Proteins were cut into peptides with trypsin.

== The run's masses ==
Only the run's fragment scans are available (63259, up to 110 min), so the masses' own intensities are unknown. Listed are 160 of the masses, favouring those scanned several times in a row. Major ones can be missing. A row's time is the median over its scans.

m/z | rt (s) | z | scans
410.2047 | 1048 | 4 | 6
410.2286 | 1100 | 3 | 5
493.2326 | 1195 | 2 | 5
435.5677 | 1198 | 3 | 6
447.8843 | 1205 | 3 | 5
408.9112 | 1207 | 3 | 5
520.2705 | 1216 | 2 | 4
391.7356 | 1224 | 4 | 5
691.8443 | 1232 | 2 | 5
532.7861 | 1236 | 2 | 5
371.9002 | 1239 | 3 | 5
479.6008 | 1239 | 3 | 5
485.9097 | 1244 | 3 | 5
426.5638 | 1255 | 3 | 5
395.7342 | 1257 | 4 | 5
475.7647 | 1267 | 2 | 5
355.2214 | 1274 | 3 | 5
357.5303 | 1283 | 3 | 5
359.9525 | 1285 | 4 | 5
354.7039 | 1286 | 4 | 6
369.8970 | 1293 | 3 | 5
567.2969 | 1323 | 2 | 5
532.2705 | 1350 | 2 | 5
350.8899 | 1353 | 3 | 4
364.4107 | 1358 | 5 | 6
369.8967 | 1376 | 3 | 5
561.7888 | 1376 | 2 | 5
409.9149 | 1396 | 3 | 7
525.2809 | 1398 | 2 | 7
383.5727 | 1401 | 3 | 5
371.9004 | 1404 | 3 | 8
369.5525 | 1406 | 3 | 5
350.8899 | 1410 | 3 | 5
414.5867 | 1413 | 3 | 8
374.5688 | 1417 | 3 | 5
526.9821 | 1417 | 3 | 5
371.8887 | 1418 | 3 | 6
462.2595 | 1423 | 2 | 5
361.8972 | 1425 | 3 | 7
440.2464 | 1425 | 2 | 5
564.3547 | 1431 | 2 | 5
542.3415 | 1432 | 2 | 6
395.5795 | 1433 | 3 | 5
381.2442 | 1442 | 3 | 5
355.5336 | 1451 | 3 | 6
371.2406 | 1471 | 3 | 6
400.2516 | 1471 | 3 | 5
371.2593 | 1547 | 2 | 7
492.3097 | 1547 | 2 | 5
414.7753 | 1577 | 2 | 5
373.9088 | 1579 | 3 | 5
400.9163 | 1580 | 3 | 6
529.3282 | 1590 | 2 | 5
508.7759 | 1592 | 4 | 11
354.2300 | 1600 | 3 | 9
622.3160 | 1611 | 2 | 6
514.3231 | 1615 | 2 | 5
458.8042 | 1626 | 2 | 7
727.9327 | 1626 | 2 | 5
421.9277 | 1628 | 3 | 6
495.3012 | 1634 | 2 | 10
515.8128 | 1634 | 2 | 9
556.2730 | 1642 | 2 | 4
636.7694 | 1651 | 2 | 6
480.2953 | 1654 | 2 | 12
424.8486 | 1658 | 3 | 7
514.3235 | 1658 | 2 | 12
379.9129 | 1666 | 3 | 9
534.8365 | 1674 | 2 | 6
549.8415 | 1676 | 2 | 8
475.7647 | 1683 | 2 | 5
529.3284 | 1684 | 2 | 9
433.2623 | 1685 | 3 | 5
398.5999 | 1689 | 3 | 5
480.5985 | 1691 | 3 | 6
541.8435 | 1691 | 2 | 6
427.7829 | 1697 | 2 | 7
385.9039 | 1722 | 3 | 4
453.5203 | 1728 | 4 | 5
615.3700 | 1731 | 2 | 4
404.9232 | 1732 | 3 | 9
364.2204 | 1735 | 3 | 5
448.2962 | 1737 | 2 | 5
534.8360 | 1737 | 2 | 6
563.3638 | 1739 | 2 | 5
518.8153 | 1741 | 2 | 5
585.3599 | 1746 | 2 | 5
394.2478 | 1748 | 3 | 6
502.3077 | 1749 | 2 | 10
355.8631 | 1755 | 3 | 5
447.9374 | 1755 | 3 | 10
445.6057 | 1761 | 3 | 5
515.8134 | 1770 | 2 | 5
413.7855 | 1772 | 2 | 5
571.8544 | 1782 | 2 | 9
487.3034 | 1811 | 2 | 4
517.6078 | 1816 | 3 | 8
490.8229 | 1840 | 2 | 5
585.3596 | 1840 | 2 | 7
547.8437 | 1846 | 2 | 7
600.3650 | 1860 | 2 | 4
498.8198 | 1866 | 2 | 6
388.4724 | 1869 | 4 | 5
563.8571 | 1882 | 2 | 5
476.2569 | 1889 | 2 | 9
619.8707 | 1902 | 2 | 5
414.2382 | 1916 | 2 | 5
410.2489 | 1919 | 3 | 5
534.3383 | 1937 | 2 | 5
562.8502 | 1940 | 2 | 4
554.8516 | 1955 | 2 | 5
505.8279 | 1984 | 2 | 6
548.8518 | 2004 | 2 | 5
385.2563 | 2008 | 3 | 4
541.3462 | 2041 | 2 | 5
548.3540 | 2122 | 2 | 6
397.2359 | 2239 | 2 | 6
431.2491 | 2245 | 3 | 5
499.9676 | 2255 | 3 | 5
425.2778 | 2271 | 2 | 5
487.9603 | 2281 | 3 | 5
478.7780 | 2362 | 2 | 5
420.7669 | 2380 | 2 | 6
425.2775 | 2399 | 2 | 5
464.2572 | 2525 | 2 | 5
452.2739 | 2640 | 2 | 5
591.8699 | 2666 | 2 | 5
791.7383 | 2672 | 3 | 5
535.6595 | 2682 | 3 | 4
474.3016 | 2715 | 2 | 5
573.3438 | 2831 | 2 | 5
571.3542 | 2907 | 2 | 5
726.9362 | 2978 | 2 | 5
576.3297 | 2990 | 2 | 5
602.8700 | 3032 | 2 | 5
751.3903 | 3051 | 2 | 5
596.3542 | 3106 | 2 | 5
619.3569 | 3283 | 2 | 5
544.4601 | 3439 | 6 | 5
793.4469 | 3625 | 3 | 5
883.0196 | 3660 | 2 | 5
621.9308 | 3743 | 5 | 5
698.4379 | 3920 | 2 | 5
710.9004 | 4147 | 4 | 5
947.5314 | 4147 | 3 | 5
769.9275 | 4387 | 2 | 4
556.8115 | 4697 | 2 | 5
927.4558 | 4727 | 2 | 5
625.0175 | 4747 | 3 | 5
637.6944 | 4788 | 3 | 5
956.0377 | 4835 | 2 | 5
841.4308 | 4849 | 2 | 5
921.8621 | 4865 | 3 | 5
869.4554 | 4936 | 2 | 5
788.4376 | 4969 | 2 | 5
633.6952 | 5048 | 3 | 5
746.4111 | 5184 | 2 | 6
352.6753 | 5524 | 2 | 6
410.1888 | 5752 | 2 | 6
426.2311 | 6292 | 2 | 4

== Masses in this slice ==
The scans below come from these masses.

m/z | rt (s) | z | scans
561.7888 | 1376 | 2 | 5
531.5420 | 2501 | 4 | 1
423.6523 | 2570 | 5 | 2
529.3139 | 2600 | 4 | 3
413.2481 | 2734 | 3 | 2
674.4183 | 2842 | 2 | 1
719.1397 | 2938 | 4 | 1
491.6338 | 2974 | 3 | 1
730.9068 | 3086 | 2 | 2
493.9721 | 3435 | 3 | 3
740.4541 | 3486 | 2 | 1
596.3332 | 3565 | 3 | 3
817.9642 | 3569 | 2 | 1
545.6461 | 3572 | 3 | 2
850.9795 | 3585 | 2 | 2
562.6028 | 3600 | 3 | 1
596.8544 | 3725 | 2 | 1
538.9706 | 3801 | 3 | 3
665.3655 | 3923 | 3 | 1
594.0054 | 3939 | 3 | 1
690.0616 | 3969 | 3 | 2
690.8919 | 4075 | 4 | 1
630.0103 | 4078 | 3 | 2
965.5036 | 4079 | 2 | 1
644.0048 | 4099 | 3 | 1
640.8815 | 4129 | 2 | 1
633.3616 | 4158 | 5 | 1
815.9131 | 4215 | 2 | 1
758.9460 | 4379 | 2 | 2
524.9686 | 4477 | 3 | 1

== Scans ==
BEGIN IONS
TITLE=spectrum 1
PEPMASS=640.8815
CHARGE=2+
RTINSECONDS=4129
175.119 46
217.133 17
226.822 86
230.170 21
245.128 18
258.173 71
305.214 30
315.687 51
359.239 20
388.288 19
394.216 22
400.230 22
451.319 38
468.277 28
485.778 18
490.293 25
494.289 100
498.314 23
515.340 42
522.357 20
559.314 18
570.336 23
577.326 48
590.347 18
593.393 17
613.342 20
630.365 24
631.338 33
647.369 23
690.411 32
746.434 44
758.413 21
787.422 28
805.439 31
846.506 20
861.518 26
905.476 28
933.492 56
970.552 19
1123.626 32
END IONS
Fragment ions: none
Top candidate: unknown
Seems to contain ions of: [TMTpro]-VEGQSIVFSTAVPAGR, charge 3, m/z 641.36; its peaks: y_1 (175.119) | y_4 (400.230) | y_6 (570.336) | b_3 (590.347) | y_8 (758.413) | b_5 (805.439)

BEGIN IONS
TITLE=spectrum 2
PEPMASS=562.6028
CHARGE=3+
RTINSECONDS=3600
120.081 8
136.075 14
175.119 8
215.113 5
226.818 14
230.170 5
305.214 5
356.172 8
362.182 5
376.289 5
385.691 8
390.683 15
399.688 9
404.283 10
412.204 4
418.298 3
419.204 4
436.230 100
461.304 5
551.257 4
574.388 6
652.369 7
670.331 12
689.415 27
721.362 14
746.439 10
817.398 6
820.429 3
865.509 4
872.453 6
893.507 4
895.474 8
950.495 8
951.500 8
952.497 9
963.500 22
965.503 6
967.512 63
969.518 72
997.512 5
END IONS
Fragment ions: y_1 (175.119) | y_6 (670.331) | y_7 (817.398) | b_4²⁺ (356.172) | b_5²⁺ (399.688) | y_2-NH3 (215.113) | y_3-NH3 (362.182) | b_5-H2O²⁺ (390.683) | F immonium (120.081) | Y immonium (136.075) | intact tag (305.214)
Top candidate: [TMTpro]-HGD[Dehydrated]DSAFGAYFGR (0.20); else [TMTpro]-HGDD[Dehydrated]SAFGAYFGR (0.15)

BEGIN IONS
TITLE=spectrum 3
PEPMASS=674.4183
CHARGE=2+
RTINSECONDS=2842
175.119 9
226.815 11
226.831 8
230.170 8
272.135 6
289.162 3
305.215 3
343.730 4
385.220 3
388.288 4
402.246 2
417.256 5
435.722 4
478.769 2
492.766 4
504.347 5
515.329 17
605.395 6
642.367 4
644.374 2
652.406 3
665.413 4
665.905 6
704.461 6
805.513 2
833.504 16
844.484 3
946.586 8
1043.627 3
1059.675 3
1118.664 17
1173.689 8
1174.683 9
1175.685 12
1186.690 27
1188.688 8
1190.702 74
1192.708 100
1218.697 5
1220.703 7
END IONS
Fragment ions: y_1 (175.119) | y_2 (289.162) | y_3 (402.246) | y_4 (515.329) | y_5 (644.374) | y_7 (844.484) | b_2 (504.347) | b_3 (605.395) | b_4 (704.461) | b_5 (833.504) | b_5²⁺ (417.256) | b_6 (946.586) | b_7 (1059.675) | y_2-NH3 (272.135) | y_3-NH3 (385.220) | b_4-H2O²⁺ (343.730) | a_5 (805.513) | parent-H2O²⁺ (665.413) | parent-NH3²⁺ (665.905) | intact tag (305.215)
Top candidate: K[TMTpro]ATVELLNR (0.80); else [TMTpro]-KATVELLNR (0.15)

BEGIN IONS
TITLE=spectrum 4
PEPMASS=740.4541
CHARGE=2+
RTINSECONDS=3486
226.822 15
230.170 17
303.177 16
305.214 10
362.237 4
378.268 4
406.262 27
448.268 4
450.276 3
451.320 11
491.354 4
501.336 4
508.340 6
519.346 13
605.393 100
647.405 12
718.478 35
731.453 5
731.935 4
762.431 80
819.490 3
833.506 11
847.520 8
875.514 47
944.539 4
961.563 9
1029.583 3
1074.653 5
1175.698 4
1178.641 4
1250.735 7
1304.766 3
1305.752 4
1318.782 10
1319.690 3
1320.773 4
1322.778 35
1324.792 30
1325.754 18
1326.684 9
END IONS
Fragment ions: y_1 (451.320) | y_2 (508.340) | y_3 (605.393) | y_4 (718.478) | y_5 (833.506) | y_6 (961.563) | y_7 (1074.653) | b_1 (406.262) | b_2 (519.346) | b_3 (647.405) | b_4 (762.431) | b_5 (875.514) | b_7 (1029.583) | y_6-NH3 (944.539) | b_2-H2O (501.336) | a_1 (378.268) | a_2 (491.354) | a_5 (847.520) | parent-H2O²⁺ (731.453) | parent-NH3²⁺ (731.935) | intact tag (305.214)
Top candidate: [TMTpro]-TIQDLPGK[TMTpro] (0.99)

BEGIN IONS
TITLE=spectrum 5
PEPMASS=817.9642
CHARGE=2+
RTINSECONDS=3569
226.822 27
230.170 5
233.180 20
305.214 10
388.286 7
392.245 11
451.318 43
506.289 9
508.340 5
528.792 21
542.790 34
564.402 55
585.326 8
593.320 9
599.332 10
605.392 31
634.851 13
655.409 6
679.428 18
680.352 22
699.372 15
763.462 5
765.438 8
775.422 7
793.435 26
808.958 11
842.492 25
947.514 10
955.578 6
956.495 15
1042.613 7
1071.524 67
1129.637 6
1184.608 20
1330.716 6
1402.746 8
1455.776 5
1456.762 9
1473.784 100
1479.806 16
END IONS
Fragment ions: y_1 (451.318) | y_2 (564.402) | y_3 (679.428) | y_4 (842.492) | y_5 (955.578) | y_6 (1042.613) | y_7 (1129.637) | b_1 (392.245) | b_2 (506.289) | b_3 (593.320) | b_4 (680.352) | b_5 (793.435) | b_6 (956.495) | b_7 (1071.524) | b_8 (1184.608) | b_5-H2O (775.422) | a_5 (765.438) | parent-H2O²⁺ (808.958) | intact tag (305.214)
Top candidate: [TMTpro]-SNSSIYDIK[TMTpro] (0.99)

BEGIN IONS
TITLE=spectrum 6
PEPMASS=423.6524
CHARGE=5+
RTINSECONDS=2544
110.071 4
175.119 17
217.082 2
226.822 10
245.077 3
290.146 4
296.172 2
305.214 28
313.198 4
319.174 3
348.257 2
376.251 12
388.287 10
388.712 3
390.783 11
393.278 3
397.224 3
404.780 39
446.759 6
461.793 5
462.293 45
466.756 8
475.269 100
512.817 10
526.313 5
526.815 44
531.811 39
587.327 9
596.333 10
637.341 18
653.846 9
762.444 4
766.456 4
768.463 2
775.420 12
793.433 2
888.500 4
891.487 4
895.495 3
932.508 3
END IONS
Fragment ions: y_1 (175.119) | y_2 (290.146) | y_5 (637.341) | y_5²⁺ (319.174) | y_6²⁺ (397.224) | y_7²⁺ (446.759) | y_8²⁺ (475.269) | y_9²⁺ (531.811) | y_10²⁺ (596.333) | y_11²⁺ (653.846) | b_1 (376.251) | b_2²⁺ (404.780) | b_3²⁺ (462.293) | b_4²⁺ (526.815) | y_6-NH3²⁺ (388.712) | y_8-NH3 (932.508) | y_8-NH3²⁺ (466.756) | y_10-H2O²⁺ (587.327) | a_1 (348.257) | internal N[Deamidated]E-CO (217.082) | internal N[Deamidated]E (245.077) | internal GVR (313.198) | H immonium (110.071) | intact tag (305.214)
Top candidate: [TMTpro]-AK[TMTpro]N[Deamidated]EIGVRPLHDR (0.99)

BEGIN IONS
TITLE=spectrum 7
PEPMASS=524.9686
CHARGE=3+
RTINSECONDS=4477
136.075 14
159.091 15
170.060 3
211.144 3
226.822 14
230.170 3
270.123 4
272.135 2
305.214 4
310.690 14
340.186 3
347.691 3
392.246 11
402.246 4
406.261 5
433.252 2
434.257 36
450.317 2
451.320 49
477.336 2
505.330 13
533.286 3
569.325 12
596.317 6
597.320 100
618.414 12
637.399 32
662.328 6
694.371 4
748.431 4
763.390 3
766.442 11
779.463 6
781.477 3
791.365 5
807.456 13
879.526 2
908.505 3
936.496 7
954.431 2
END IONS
Fragment ions: y_1 (451.320) | y_2 (637.399) | y_3 (766.442) | y_4 (879.526) | b_1 (434.257) | b_2 (597.320) | b_3 (694.371) | b_4 (807.456) | b_5 (936.496) | y_2-NH3²⁺ (310.690) | y_3-H2O (748.431) | a_1 (406.261) | a_2 (569.325) | a_4 (779.463) | a_5 (908.505) | internal PL (211.144) | internal PLE (340.186) | Y immonium (136.075) | W immonium (159.091) | intact tag (305.214)
Top candidate: [TMTpro]-EYPLEWK[TMTpro] (0.99)
Probably co-isolated: [TMTpro]-SIIYEEMLNR, charge 3, m/z 524.62; its peaks: y_3 (402.246) | b_2 (505.330) | y_4 (533.286) | b_3 (618.414) | y_5 (662.328) | b_4 (781.477) | y_7 (954.431)

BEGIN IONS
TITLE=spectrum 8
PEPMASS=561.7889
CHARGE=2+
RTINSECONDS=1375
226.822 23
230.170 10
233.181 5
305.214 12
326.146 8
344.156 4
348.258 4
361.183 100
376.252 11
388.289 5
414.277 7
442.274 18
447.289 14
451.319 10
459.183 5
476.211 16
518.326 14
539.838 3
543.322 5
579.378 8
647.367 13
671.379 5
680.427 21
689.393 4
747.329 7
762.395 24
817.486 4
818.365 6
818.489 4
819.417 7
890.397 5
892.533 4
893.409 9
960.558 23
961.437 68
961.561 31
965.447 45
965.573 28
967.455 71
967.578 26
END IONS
Fragment ions: y_3 (361.183) | y_4 (476.211) | y_7 (747.329) | b_1 (376.252) | b_2 (447.289) | b_3 (518.326) | b_4 (647.367) | b_5 (762.395) | b_6 (819.417) | y_3-NH3 (344.156) | y_4-NH3 (459.183) | a_1 (348.258) | intact tag (305.214)
Top candidate: [TMTpro]-AAAEDGER (0.99)

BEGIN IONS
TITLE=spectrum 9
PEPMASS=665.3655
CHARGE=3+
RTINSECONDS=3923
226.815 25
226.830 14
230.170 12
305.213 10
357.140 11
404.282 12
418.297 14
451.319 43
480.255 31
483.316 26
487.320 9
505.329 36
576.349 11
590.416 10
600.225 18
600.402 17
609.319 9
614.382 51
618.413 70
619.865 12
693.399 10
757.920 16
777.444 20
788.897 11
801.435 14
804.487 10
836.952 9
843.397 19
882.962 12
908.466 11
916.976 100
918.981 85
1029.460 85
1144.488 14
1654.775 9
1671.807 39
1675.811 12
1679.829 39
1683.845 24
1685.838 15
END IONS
Fragment ions: y_4 (480.255) | y_7 (843.397) | y_9 (1029.460) | y_10 (1144.488) | y_11²⁺ (788.897) | b_1 (418.297) | b_3²⁺ (483.316) | b_5²⁺ (576.349) | b_6²⁺ (619.865) | b_7²⁺ (693.399) | b_8²⁺ (757.920) | b_9²⁺ (801.435) | b_10²⁺ (836.952) | intact tag (305.213)
Top candidate: [TMTpro]-IK[TMTpro]DGESFESAFR (0.99)

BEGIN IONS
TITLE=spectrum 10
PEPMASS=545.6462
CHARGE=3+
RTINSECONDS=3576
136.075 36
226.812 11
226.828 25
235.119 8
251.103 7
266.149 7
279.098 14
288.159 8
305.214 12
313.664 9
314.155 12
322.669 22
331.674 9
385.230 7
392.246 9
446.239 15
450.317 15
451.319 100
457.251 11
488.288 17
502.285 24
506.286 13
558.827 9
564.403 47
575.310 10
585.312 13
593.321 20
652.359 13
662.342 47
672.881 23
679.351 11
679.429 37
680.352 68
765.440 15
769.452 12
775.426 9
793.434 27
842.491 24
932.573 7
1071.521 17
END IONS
The same neutral mass as scan 5, at another charge and at about the same time. Shared peaks include scan 5's b_3, b_4, b_5, b_7, y_1, y_2, y_3 and y_4.
Fragment ions: y_1 (451.319) | y_2 (564.403) | y_3 (679.429) | y_4 (842.491) | b_1 (392.246) | b_2 (506.286) | b_3 (593.321) | b_4 (680.352) | b_5 (793.434) | b_7 (1071.521) | b_3-H2O (575.310) | b_4-H2O (662.342) | b_5-H2O (775.426) | a_4 (652.359) | a_5 (765.440) | internal YD-CO (251.103) | internal YD (279.098) | Y immonium (136.075) | intact tag (305.214)
Top candidate: [TMTpro]-SNSSIYDIK[TMTpro] (0.99)

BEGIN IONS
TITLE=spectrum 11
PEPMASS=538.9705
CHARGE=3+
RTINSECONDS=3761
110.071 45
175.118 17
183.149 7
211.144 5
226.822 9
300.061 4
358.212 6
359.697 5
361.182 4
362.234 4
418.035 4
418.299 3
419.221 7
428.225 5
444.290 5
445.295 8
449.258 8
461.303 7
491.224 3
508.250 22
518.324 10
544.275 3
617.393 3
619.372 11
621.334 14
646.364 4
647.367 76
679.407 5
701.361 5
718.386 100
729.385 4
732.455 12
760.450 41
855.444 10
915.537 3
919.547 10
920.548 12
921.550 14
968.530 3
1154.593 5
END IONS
Fragment ions: y_1 (175.118) | y_3 (361.182) | y_4 (508.250) | y_5 (621.334) | y_6 (718.386) | y_6²⁺ (359.697) | y_7 (855.444) | y_7²⁺ (428.225) | y_8 (968.530) | y_10 (1154.593) | b_1 (362.234) | b_2 (461.303) | b_3 (518.324) | b_4 (647.367) | b_5 (760.450) | b_6²⁺ (449.258) | y_4-NH3 (491.224) | y_6-NH3 (701.361) | y_7-H2O²⁺ (419.221) | a_4 (619.372) | a_5 (732.455) | internal PI-CO (183.149) | internal PI (211.144) | internal PIF (358.212) | internal PIFAD (544.275) | H immonium (110.071)
Top candidate: [TMTpro]-GVGQ[Deamidated]IHPIFADR (0.99)

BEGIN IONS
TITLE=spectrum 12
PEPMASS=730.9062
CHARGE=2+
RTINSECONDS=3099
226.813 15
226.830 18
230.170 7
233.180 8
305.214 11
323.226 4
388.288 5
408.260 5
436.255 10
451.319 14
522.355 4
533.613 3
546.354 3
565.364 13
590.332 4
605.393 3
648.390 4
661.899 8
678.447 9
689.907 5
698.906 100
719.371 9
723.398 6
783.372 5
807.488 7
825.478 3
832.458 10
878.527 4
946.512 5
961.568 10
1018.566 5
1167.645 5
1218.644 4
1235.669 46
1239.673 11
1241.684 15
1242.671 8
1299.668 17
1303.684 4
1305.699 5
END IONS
Fragment ions: y_1 (451.319) | y_2 (565.364) | y_3 (678.447) | y_4 (807.488) | y_5 (878.527) | b_1 (436.255) | b_4 (783.372) | y_6-CH4SO (961.568) | b_3-CH4SO (590.332) | b_4-CH4SO (719.371) | b_5-CH4SO (832.458) | a_1 (408.260) | parent-CH4SO²⁺ (698.906) | intact tag (305.214)
Top candidate: [TMTpro]-MM[Oxidation]AEINK[TMTpro] (0.90); else [TMTpro]-M[Oxidation]MAEINK[TMTpro] (0.05)

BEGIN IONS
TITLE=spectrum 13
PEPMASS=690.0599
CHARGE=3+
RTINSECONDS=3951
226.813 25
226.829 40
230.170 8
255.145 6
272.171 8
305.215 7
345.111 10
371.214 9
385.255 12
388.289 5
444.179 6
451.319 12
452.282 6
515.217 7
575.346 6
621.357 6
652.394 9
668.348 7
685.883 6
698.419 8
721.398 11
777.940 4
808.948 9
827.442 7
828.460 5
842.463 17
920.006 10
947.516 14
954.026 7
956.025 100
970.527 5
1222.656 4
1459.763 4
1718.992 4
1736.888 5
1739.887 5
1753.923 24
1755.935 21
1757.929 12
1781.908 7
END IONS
Fragment ions: y_2 (272.171) | y_3 (385.255) | y_6 (698.419) | y_12²⁺ (808.948) | b_1 (452.282) | b_6²⁺ (621.357) | b_7²⁺ (685.883) | b_8²⁺ (721.398) | b_9²⁺ (777.940) | b_10²⁺ (842.463) | y_2-NH3 (255.145) | intact tag (305.215)
Top candidate: [TMTpro]-FGGNEK[TMTpro]Q[Deamidated]ALELPR (0.90); else [TMTpro]-FGGN[Deamidated]EK[TMTpro]QALELPR (0.10)

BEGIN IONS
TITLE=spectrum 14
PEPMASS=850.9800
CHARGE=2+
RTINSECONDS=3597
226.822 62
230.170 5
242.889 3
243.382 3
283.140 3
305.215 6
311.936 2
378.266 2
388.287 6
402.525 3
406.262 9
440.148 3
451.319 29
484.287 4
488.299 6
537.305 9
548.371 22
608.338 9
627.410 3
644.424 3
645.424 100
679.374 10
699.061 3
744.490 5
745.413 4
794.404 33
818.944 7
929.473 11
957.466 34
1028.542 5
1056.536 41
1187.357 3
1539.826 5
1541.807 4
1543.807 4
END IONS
Fragment ions: y_1 (451.319) | y_2 (548.371) | y_3 (645.424) | y_4 (744.490) | b_1 (406.262) | b_2 (537.305) | b_3 (608.338) | b_4 (679.374) | b_5 (794.404) | b_6 (957.466) | b_7 (1056.536) | y_3-H2O (627.410) | a_1 (378.266) | a_6 (929.473) | a_7 (1028.542) | intact tag (305.215)
Top candidate: [TMTpro]-TMAADYVPPK[TMTpro] (0.99)

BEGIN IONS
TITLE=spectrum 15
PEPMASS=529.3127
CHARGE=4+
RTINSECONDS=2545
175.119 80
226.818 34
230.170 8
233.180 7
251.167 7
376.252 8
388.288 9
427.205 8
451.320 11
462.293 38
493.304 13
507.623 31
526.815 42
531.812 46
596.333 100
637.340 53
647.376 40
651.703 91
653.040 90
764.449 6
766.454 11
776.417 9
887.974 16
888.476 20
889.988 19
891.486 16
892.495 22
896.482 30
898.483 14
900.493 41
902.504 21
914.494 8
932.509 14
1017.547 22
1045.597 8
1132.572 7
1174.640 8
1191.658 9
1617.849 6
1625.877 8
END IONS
The same neutral mass as scan 6, at another charge and at about the same time. Recurring here: scan 6's b_1, b_3²⁺, b_4²⁺, y_1, y_5, y_9²⁺ and y_10²⁺.
Fragment ions: y_1 (175.119) | y_3 (427.205) | y_5 (637.340) | y_9²⁺ (531.812) | y_10 (1191.658) | y_10²⁺ (596.333) | b_1 (376.252) | b_3²⁺ (462.293) | b_4²⁺ (526.815) | b_8³⁺ (493.304) | b_12³⁺ (647.376) | y_6-NH3 (776.417) | y_8-NH3 (932.509) | y_9-NH3 (1045.597) | y_10-NH3 (1174.640)
Top candidate: [TMTpro]-AK[TMTpro]N[Deamidated]EIGVRPLHDR (0.99)

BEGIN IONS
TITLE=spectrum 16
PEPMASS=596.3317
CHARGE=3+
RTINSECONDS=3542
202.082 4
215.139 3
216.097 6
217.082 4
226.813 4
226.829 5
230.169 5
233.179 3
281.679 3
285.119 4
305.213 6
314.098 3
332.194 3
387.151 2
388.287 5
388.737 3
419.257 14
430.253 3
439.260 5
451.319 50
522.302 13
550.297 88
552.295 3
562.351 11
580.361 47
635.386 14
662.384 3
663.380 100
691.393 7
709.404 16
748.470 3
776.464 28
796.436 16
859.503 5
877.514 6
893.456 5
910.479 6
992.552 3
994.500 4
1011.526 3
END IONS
Fragment ions: y_1 (451.319) | y_2 (580.361) | y_3 (709.404) | y_4 (796.436) | y_5 (910.479) | y_6 (1011.526) | b_2 (419.257) | b_3 (550.297) | b_4 (663.380) | b_5 (776.464) | b_6 (877.514) | y_2-H2O (562.351) | y_2-H2O²⁺ (281.679) | y_3-H2O (691.393) | y_5-NH3 (893.456) | y_6-NH3 (994.500) | b_6-H2O (859.503) | a_3 (522.302) | a_4 (635.386) | a_5 (748.470) | internal NS (202.082) | internal LT (215.139) | internal TN (216.097) | internal SE (217.082) | intact tag (305.213)
Top candidate: [TMTpro]-GGMILTNSEEK[TMTpro] (0.99)

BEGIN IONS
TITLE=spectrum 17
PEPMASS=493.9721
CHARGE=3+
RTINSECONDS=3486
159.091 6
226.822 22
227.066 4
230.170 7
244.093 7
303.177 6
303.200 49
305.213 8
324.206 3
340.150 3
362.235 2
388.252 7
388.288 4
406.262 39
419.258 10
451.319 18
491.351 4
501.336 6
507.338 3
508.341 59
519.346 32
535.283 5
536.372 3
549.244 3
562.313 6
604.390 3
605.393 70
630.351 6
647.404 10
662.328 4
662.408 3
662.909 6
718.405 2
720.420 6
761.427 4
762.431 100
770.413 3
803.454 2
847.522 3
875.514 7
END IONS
The same neutral mass as scan 4, at another charge and at about the same time. Recurring here: that scan's b_1, b_2, b_3, b_4, b_5, y_1, y_2 and y_3.
Fragment ions: y_1 (451.319) | y_2 (508.341) | y_3 (605.393) | y_3²⁺ (303.200) | b_1 (406.262) | b_2 (519.346) | b_3 (647.404) | b_4 (762.431) | b_5 (875.514) | b_2-H2O (501.336) | a_2 (491.351) | a_5 (847.522) | internal QD (244.093) | intact tag (305.213)
Top candidate: [TMTpro]-TIQDLPGK[TMTpro] (0.99)

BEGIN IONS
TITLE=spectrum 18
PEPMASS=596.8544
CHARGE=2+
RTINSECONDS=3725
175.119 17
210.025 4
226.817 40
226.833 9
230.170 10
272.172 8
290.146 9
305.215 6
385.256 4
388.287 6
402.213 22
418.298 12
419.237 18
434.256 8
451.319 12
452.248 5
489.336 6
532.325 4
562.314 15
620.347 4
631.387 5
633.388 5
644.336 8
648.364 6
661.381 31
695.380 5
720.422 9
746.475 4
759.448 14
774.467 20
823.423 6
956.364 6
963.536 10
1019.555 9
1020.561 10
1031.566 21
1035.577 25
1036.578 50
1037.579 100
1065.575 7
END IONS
Fragment ions: y_1 (175.119) | y_3 (419.237) | y_4 (532.325) | y_5 (631.387) | y_6 (759.448) | b_1 (434.256) | b_2 (562.314) | b_3 (661.381) | b_4 (774.467) | y_3-NH3 (402.213) | a_3 (633.388) | a_4 (746.475) | intact tag (305.215)
Top candidate: [TMTpro]-EQVIPFR (0.99)

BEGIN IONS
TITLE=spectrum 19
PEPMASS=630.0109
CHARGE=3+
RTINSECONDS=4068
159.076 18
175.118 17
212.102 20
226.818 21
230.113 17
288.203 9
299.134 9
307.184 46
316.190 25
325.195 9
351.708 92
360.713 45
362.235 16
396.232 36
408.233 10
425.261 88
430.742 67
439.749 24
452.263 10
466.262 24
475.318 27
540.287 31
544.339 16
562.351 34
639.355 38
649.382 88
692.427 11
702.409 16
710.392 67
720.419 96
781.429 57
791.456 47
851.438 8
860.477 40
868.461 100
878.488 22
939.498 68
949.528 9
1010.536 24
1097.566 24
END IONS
Fragment ions: y_1 (175.118) | y_2 (288.203) | y_3 (425.261) | y_4 (540.287) | y_5 (639.355) | y_6 (710.392) | y_7 (781.429) | y_8 (868.461) | y_9 (939.498) | y_10 (1010.536) | y_11 (1097.566) | b_1 (362.235) | b_2 (475.318) | b_3 (562.351) | b_4 (649.382) | b_5 (720.419) | b_6 (791.456) | b_7 (878.488) | b_8 (949.528) | y_3-NH3 (408.233) | y_8-NH3 (851.438) | b_3-H2O (544.339) | b_5-H2O (702.409) | b_7-H2O (860.477) | a_5 (692.427) | internal SA (159.076) | internal SAA-H2O (212.102) | internal SAA (230.113)
Top candidate: [TMTpro]-GLSSAASAASAAVDHIR (0.99)

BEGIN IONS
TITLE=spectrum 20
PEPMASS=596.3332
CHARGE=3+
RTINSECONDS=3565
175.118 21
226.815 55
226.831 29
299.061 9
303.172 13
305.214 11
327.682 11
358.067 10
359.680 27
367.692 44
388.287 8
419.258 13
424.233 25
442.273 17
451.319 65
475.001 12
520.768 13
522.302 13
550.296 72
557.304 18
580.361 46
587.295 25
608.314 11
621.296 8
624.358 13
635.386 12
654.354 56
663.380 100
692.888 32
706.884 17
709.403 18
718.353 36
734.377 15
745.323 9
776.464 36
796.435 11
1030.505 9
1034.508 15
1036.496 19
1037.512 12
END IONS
The same precursor as scan 16 and at about the same time. The peaks in common include scan 16's b_2, b_3, b_4, b_5, y_1, y_2, y_3 and y_4.
Fragment ions: y_1 (451.319) | y_2 (580.361) | y_3 (709.403) | y_4 (796.435) | b_2 (419.258) | b_3 (550.296) | b_4 (663.380) | b_5 (776.464) | a_3 (522.302) | a_4 (635.386) | intact tag (305.214)
Top candidate: [TMTpro]-GGMILTNSEEK[TMTpro] (0.99)

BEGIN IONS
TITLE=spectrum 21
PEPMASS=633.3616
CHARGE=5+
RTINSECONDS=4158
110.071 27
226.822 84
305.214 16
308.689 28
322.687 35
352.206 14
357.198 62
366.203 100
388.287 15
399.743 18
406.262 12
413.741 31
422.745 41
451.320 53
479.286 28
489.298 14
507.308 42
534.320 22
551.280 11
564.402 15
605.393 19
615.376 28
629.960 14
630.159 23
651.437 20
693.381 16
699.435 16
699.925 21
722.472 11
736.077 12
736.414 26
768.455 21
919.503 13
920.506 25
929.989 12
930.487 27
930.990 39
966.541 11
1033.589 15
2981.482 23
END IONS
Fragment ions: y_1 (451.320) | y_2 (564.402) | y_3 (651.437) | y_4 (722.472) | y_6 (966.541) | y_7²⁺ (699.925) | y_8²⁺ (768.455) | y_14³⁺ (736.077) | b_1 (406.262) | b_2 (507.308) | b_3²⁺ (322.687) | b_4²⁺ (366.203) | b_5²⁺ (422.745) | b_6²⁺ (479.286) | b_10²⁺ (693.381) | b_2-H2O (489.298) | b_4-H2O²⁺ (357.198) | b_5-H2O²⁺ (413.741) | parent-NH3⁵⁺ (629.960) | H immonium (110.071) | intact tag (305.214) | parent-NH3⁵⁺ M+1 (630.159) | y_14³⁺ M+1 (736.414)
Top candidate: [TMTpro]-TTHSLLIADELEHK[TMTpro]DEASLK[TMTpro] (0.99)

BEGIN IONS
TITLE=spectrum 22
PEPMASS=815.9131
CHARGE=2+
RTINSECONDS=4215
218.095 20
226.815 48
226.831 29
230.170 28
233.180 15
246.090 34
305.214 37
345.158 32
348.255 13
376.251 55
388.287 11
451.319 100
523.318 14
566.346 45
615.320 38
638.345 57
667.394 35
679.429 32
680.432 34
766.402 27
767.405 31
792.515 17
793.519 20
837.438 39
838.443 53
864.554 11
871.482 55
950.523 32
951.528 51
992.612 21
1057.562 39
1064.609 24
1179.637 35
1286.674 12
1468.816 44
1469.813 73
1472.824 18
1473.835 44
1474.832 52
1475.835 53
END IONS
Fragment ions: y_1 (451.319) | y_3 (667.394) | y_5 (871.482) | y_6 (1057.562) | y_8 (1286.674) | b_2 (246.090) | b_3 (345.158) | a_2 (218.095) | intact tag (305.214)
Top candidate: NMVTQWGFSEK[TMTpro] (0.99)

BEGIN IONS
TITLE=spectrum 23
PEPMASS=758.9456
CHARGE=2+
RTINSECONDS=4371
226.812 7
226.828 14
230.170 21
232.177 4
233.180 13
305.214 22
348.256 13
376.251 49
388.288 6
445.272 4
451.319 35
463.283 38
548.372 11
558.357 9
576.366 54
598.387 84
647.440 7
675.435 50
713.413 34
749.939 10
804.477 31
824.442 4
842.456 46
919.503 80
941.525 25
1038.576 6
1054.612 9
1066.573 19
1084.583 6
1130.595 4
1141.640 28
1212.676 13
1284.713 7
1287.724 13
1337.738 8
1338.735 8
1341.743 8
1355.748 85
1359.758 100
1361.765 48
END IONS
Fragment ions: y_1 (451.319) | y_2 (598.387) | y_3 (713.413) | y_4 (842.456) | y_5 (941.525) | y_6 (1054.612) | y_7 (1141.640) | b_1 (376.251) | b_2 (463.283) | b_3 (576.366) | b_4 (675.435) | b_5 (804.477) | b_6 (919.503) | b_7 (1066.573) | y_4-H2O (824.442) | b_2-H2O (445.272) | b_3-H2O (558.357) | a_1 (348.256) | a_3 (548.372) | a_4 (647.440) | a_7 (1038.576) | parent-H2O²⁺ (749.939) | intact tag (305.214)
Top candidate: [TMTpro]-ASLVEDFK[TMTpro] (0.99)

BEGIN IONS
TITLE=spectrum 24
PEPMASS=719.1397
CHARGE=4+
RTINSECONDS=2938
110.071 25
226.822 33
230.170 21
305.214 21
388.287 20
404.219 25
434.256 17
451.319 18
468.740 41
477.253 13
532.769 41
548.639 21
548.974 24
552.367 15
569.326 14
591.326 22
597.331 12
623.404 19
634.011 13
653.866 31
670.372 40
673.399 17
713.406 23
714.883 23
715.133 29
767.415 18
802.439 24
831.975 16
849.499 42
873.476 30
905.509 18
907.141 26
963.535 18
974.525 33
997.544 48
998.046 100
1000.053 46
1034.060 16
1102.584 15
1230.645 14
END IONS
Fragment ions: y_6 (673.399) | y_7 (802.439) | y_8 (873.476) | y_9 (974.525) | y_10 (1102.584) | y_11 (1230.645) | y_12²⁺ (831.975) | y_13²⁺ (905.509) | y_15²⁺ (1034.060) | b_2 (569.326) | b_3 (670.372) | b_4²⁺ (404.219) | b_5²⁺ (468.740) | b_6²⁺ (532.769) | b_8³⁺ (548.639) | b_9³⁺ (591.326) | b_10³⁺ (634.011) | parent-NH3⁴⁺ (714.883) | H immonium (110.071) | intact tag (305.214) | b_8³⁺ M+1 (548.974) | parent-NH3⁴⁺ M+1 (715.133)
Top candidate: [TMTpro]-YTTHEQFK[TMTpro]QQTAESQAVIR (0.99)

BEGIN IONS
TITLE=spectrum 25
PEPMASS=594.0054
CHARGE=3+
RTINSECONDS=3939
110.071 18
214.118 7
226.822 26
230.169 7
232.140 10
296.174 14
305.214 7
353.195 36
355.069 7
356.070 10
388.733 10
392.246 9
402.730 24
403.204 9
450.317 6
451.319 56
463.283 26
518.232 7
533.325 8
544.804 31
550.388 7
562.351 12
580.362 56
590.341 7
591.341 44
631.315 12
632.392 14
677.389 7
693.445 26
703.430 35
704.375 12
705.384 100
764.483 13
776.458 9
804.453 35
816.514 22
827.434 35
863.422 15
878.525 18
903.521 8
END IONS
Fragment ions: y_2 (232.140) | y_4 (403.204) | y_5 (518.232) | y_6 (631.315) | y_8 (827.434) | b_2 (533.325) | b_3 (632.392) | b_4 (703.430) | b_5 (816.514) | a_1 (392.246) | H immonium (110.071) | intact tag (305.214)
Top candidate: [TMTpro]-DLVAIHPVLN[Deamidated]GNGR (0.95)

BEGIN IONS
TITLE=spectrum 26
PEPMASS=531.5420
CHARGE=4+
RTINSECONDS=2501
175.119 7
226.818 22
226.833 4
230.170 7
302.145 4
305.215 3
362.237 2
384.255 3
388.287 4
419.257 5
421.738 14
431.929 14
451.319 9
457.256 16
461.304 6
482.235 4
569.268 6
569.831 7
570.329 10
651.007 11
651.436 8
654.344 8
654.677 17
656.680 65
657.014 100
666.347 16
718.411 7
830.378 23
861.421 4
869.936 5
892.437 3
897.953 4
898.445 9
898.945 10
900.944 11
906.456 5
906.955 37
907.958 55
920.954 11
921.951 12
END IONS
Fragment ions: y_1 (175.119) | y_4 (482.235) | y_5 (569.268) | y_7 (830.378) | b_1 (362.237) | b_2 (461.304) | b_6³⁺ (431.929) | y_3-NH3 (302.145) | intact tag (305.215)
Top candidate: [TMTpro]-GVERK[TMTpro]DFNSYGSR (0.90)

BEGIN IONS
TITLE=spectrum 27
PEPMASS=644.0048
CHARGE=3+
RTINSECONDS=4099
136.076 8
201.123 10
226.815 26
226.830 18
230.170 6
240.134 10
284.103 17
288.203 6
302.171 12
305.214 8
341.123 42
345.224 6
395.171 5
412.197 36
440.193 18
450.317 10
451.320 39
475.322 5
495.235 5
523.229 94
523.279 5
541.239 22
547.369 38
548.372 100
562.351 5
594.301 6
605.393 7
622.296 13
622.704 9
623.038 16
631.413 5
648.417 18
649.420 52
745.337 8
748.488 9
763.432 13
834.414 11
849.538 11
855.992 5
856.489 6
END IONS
Fragment ions: y_2 (288.203) | y_7 (834.414) | b_2 (475.322) | b_3 (562.351) | b_5 (763.432) | Y immonium (136.076) | intact tag (305.214)
Top candidate: [TMTpro]-GLSSNYGLGTQEMLR (0.90)

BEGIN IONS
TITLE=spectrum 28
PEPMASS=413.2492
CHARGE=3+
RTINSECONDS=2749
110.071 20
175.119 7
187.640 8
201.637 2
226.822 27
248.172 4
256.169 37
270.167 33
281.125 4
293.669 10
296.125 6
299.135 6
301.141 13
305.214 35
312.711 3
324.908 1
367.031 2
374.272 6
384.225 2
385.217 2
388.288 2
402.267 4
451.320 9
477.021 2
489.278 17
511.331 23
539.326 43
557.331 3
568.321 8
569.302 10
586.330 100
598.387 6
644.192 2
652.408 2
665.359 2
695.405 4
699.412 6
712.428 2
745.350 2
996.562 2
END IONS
Fragment ions: y_1 (175.119) | y_4 (489.278) | y_5 (586.330) | y_5²⁺ (293.669) | y_6 (699.412) | b_1 (402.267) | b_2 (539.326) | b_2²⁺ (270.167) | b_3 (652.408) | y_3-NH3 (385.217) | y_5-H2O (568.321) | y_5-NH3 (569.302) | a_1 (374.272) | a_2 (511.331) | internal PSN-H2O (281.125) | internal PSN (299.135) | H immonium (110.071) | intact tag (305.214)
Top candidate: [TMTpro]-PHIPSNLR (0.99)

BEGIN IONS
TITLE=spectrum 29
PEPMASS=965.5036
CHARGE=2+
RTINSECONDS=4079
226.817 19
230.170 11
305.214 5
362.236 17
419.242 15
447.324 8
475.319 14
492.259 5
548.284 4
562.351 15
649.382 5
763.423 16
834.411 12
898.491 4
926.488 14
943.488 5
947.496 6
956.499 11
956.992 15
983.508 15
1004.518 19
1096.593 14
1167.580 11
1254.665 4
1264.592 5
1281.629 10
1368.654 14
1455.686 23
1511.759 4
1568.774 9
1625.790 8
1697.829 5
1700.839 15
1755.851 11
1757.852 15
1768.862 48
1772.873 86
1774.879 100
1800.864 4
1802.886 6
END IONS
Same neutral mass as scan 27, at another charge and at about the same time. Recurring here: scan 27's b_2, b_3, b_5 and y_7.
Fragment ions: y_3 (419.242) | y_4 (548.284) | y_7 (834.411) | y_8 (947.496) | y_9 (1004.518) | y_10 (1167.580) | y_11 (1281.629) | y_12 (1368.654) | y_13 (1455.686) | y_14 (1568.774) | b_1 (362.236) | b_2 (475.319) | b_3 (562.351) | b_4 (649.382) | b_5 (763.423) | b_6 (926.488) | b_7 (983.508) | b_8 (1096.593) | b_10 (1254.665) | b_12 (1511.759) | y_11-NH3 (1264.592) | b_13-NH3 (1625.790) | a_2 (447.324) | a_6 (898.491) | parent-H2O²⁺ (956.499) | parent-NH3²⁺ (956.992) | intact tag (305.214)
Top candidate: [TMTpro]-GLSSNYGLGTQEMLR (0.99)

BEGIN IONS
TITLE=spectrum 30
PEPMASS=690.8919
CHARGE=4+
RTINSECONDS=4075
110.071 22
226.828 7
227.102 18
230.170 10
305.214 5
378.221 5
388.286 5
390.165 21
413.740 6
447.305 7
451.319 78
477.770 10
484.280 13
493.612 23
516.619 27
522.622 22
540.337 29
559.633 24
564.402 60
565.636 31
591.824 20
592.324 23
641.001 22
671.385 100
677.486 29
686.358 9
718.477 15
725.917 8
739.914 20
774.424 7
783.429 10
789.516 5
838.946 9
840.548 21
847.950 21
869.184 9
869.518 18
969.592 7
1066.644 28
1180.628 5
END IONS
Fragment ions: y_1 (451.319) | y_2 (564.402) | y_3 (677.486) | y_4 (840.548) | y_5 (969.592) | y_6 (1066.644) | b_3²⁺ (447.305) | b_5²⁺ (540.337) | b_7²⁺ (671.385) | b_8²⁺ (739.914) | b_8³⁺ (493.612) | b_9²⁺ (783.429) | b_9³⁺ (522.622) | b_10²⁺ (847.950) | b_10³⁺ (565.636) | b_12³⁺ (641.001) | b_9-H2O²⁺ (774.424) | b_10-H2O²⁺ (838.946) | internal EP (227.102) | internal PEY (390.165) | H immonium (110.071) | intact tag (305.214)
Top candidate: [TMTpro]-K[TMTpro]GVADFDHSEPEYLIK[TMTpro] (0.99)

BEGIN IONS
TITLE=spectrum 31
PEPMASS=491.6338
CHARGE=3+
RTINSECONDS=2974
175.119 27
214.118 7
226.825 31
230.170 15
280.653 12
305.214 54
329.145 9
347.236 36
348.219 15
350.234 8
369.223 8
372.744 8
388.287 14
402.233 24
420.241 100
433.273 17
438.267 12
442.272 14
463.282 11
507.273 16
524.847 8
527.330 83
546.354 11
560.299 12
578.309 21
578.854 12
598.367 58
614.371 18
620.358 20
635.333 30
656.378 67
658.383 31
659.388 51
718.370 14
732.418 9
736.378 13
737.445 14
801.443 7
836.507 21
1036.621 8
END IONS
Fragment ions: y_1 (175.119) | y_6 (598.367) | y_10²⁺ (527.330) | b_1 (420.241) | b_2 (507.273) | b_3 (620.358) | b_5²⁺ (438.267) | b_8²⁺ (578.854) | b_9²⁺ (614.371) | y_7-NH3 (737.445) | y_7-NH3²⁺ (369.223) | y_8-NH3 (836.507) | y_10-NH3 (1036.621) | intact tag (305.214)
Top candidate: [TMTpro]-DSIVRPALAAR (0.99)

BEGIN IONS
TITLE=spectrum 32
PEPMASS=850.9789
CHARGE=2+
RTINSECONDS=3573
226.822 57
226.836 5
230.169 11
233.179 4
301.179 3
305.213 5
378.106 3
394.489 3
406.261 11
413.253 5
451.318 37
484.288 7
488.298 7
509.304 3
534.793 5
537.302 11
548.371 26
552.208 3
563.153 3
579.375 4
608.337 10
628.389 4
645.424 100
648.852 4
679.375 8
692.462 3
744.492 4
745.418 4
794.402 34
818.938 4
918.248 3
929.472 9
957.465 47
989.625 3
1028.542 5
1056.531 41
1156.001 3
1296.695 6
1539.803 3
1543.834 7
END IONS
The same precursor as scan 14 and at about the same time. Shared peaks include scan 14's b_4, b_5, b_6, b_7, y_1, y_2, y_3 and y_4.
Fragment ions: y_1 (451.318) | y_2 (548.371) | y_3 (645.424) | y_4 (744.492) | b_1 (406.261) | b_2 (537.302) | b_3 (608.337) | b_4 (679.375) | b_5 (794.402) | b_6 (957.465) | b_7 (1056.531) | a_2 (509.304) | a_6 (929.472) | a_7 (1028.542) | intact tag (305.213)
Top candidate: [TMTpro]-TMAADYVPPK[TMTpro] (0.99)

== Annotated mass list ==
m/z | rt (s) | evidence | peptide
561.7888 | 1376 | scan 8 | [TMTpro]-AAAEDGER
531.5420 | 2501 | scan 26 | [TMTpro]-GVERK[TMTpro]DFNSYGSR
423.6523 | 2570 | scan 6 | [TMTpro]-AK[TMTpro]N[Deamidated]EIGVRPLHDR
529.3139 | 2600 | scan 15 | [TMTpro]-AK[TMTpro]N[Deamidated]EIGVRPLHDR
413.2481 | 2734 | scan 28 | [TMTpro]-PHIPSNLR
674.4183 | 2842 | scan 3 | K[TMTpro]ATVELLNR (site uncertain)
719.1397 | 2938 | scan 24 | [TMTpro]-YTTHEQFK[TMTpro]QQTAESQAVIR
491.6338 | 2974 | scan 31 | [TMTpro]-DSIVRPALAAR
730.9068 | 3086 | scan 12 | [TMTpro]-MM[Oxidation]AEINK[TMTpro] (site uncertain)
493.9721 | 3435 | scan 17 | [TMTpro]-TIQDLPGK[TMTpro]
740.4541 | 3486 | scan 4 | [TMTpro]-TIQDLPGK[TMTpro]
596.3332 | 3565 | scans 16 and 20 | [TMTpro]-GGMILTNSEEK[TMTpro]
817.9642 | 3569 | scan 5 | [TMTpro]-SNSSIYDIK[TMTpro]
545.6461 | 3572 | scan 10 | [TMTpro]-SNSSIYDIK[TMTpro]
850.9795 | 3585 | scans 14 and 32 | [TMTpro]-TMAADYVPPK[TMTpro]
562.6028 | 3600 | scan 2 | [TMTpro]-HGD[Dehydrated]DSAFGAYFGR (only a guess)
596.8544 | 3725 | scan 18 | [TMTpro]-EQVIPFR
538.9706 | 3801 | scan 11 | [TMTpro]-GVGQ[Deamidated]IHPIFADR
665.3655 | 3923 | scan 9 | [TMTpro]-IK[TMTpro]DGESFESAFR
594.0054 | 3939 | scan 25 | [TMTpro]-DLVAIHPVLN[Deamidated]GNGR
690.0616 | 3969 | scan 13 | [TMTpro]-FGGNEK[TMTpro]Q[Deamidated]ALELPR (site uncertain)
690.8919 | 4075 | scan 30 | [TMTpro]-K[TMTpro]GVADFDHSEPEYLIK[TMTpro]
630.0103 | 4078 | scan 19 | [TMTpro]-GLSSAASAASAAVDHIR
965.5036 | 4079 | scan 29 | [TMTpro]-GLSSNYGLGTQEMLR
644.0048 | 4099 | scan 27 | [TMTpro]-GLSSNYGLGTQEMLR
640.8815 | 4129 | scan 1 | no label
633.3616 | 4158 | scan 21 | [TMTpro]-TTHSLLIADELEHK[TMTpro]DEASLK[TMTpro]
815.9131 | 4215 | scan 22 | NMVTQWGFSEK[TMTpro]
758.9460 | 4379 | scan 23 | [TMTpro]-ASLVEDFK[TMTpro]
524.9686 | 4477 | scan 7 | [TMTpro]-EYPLEWK[TMTpro]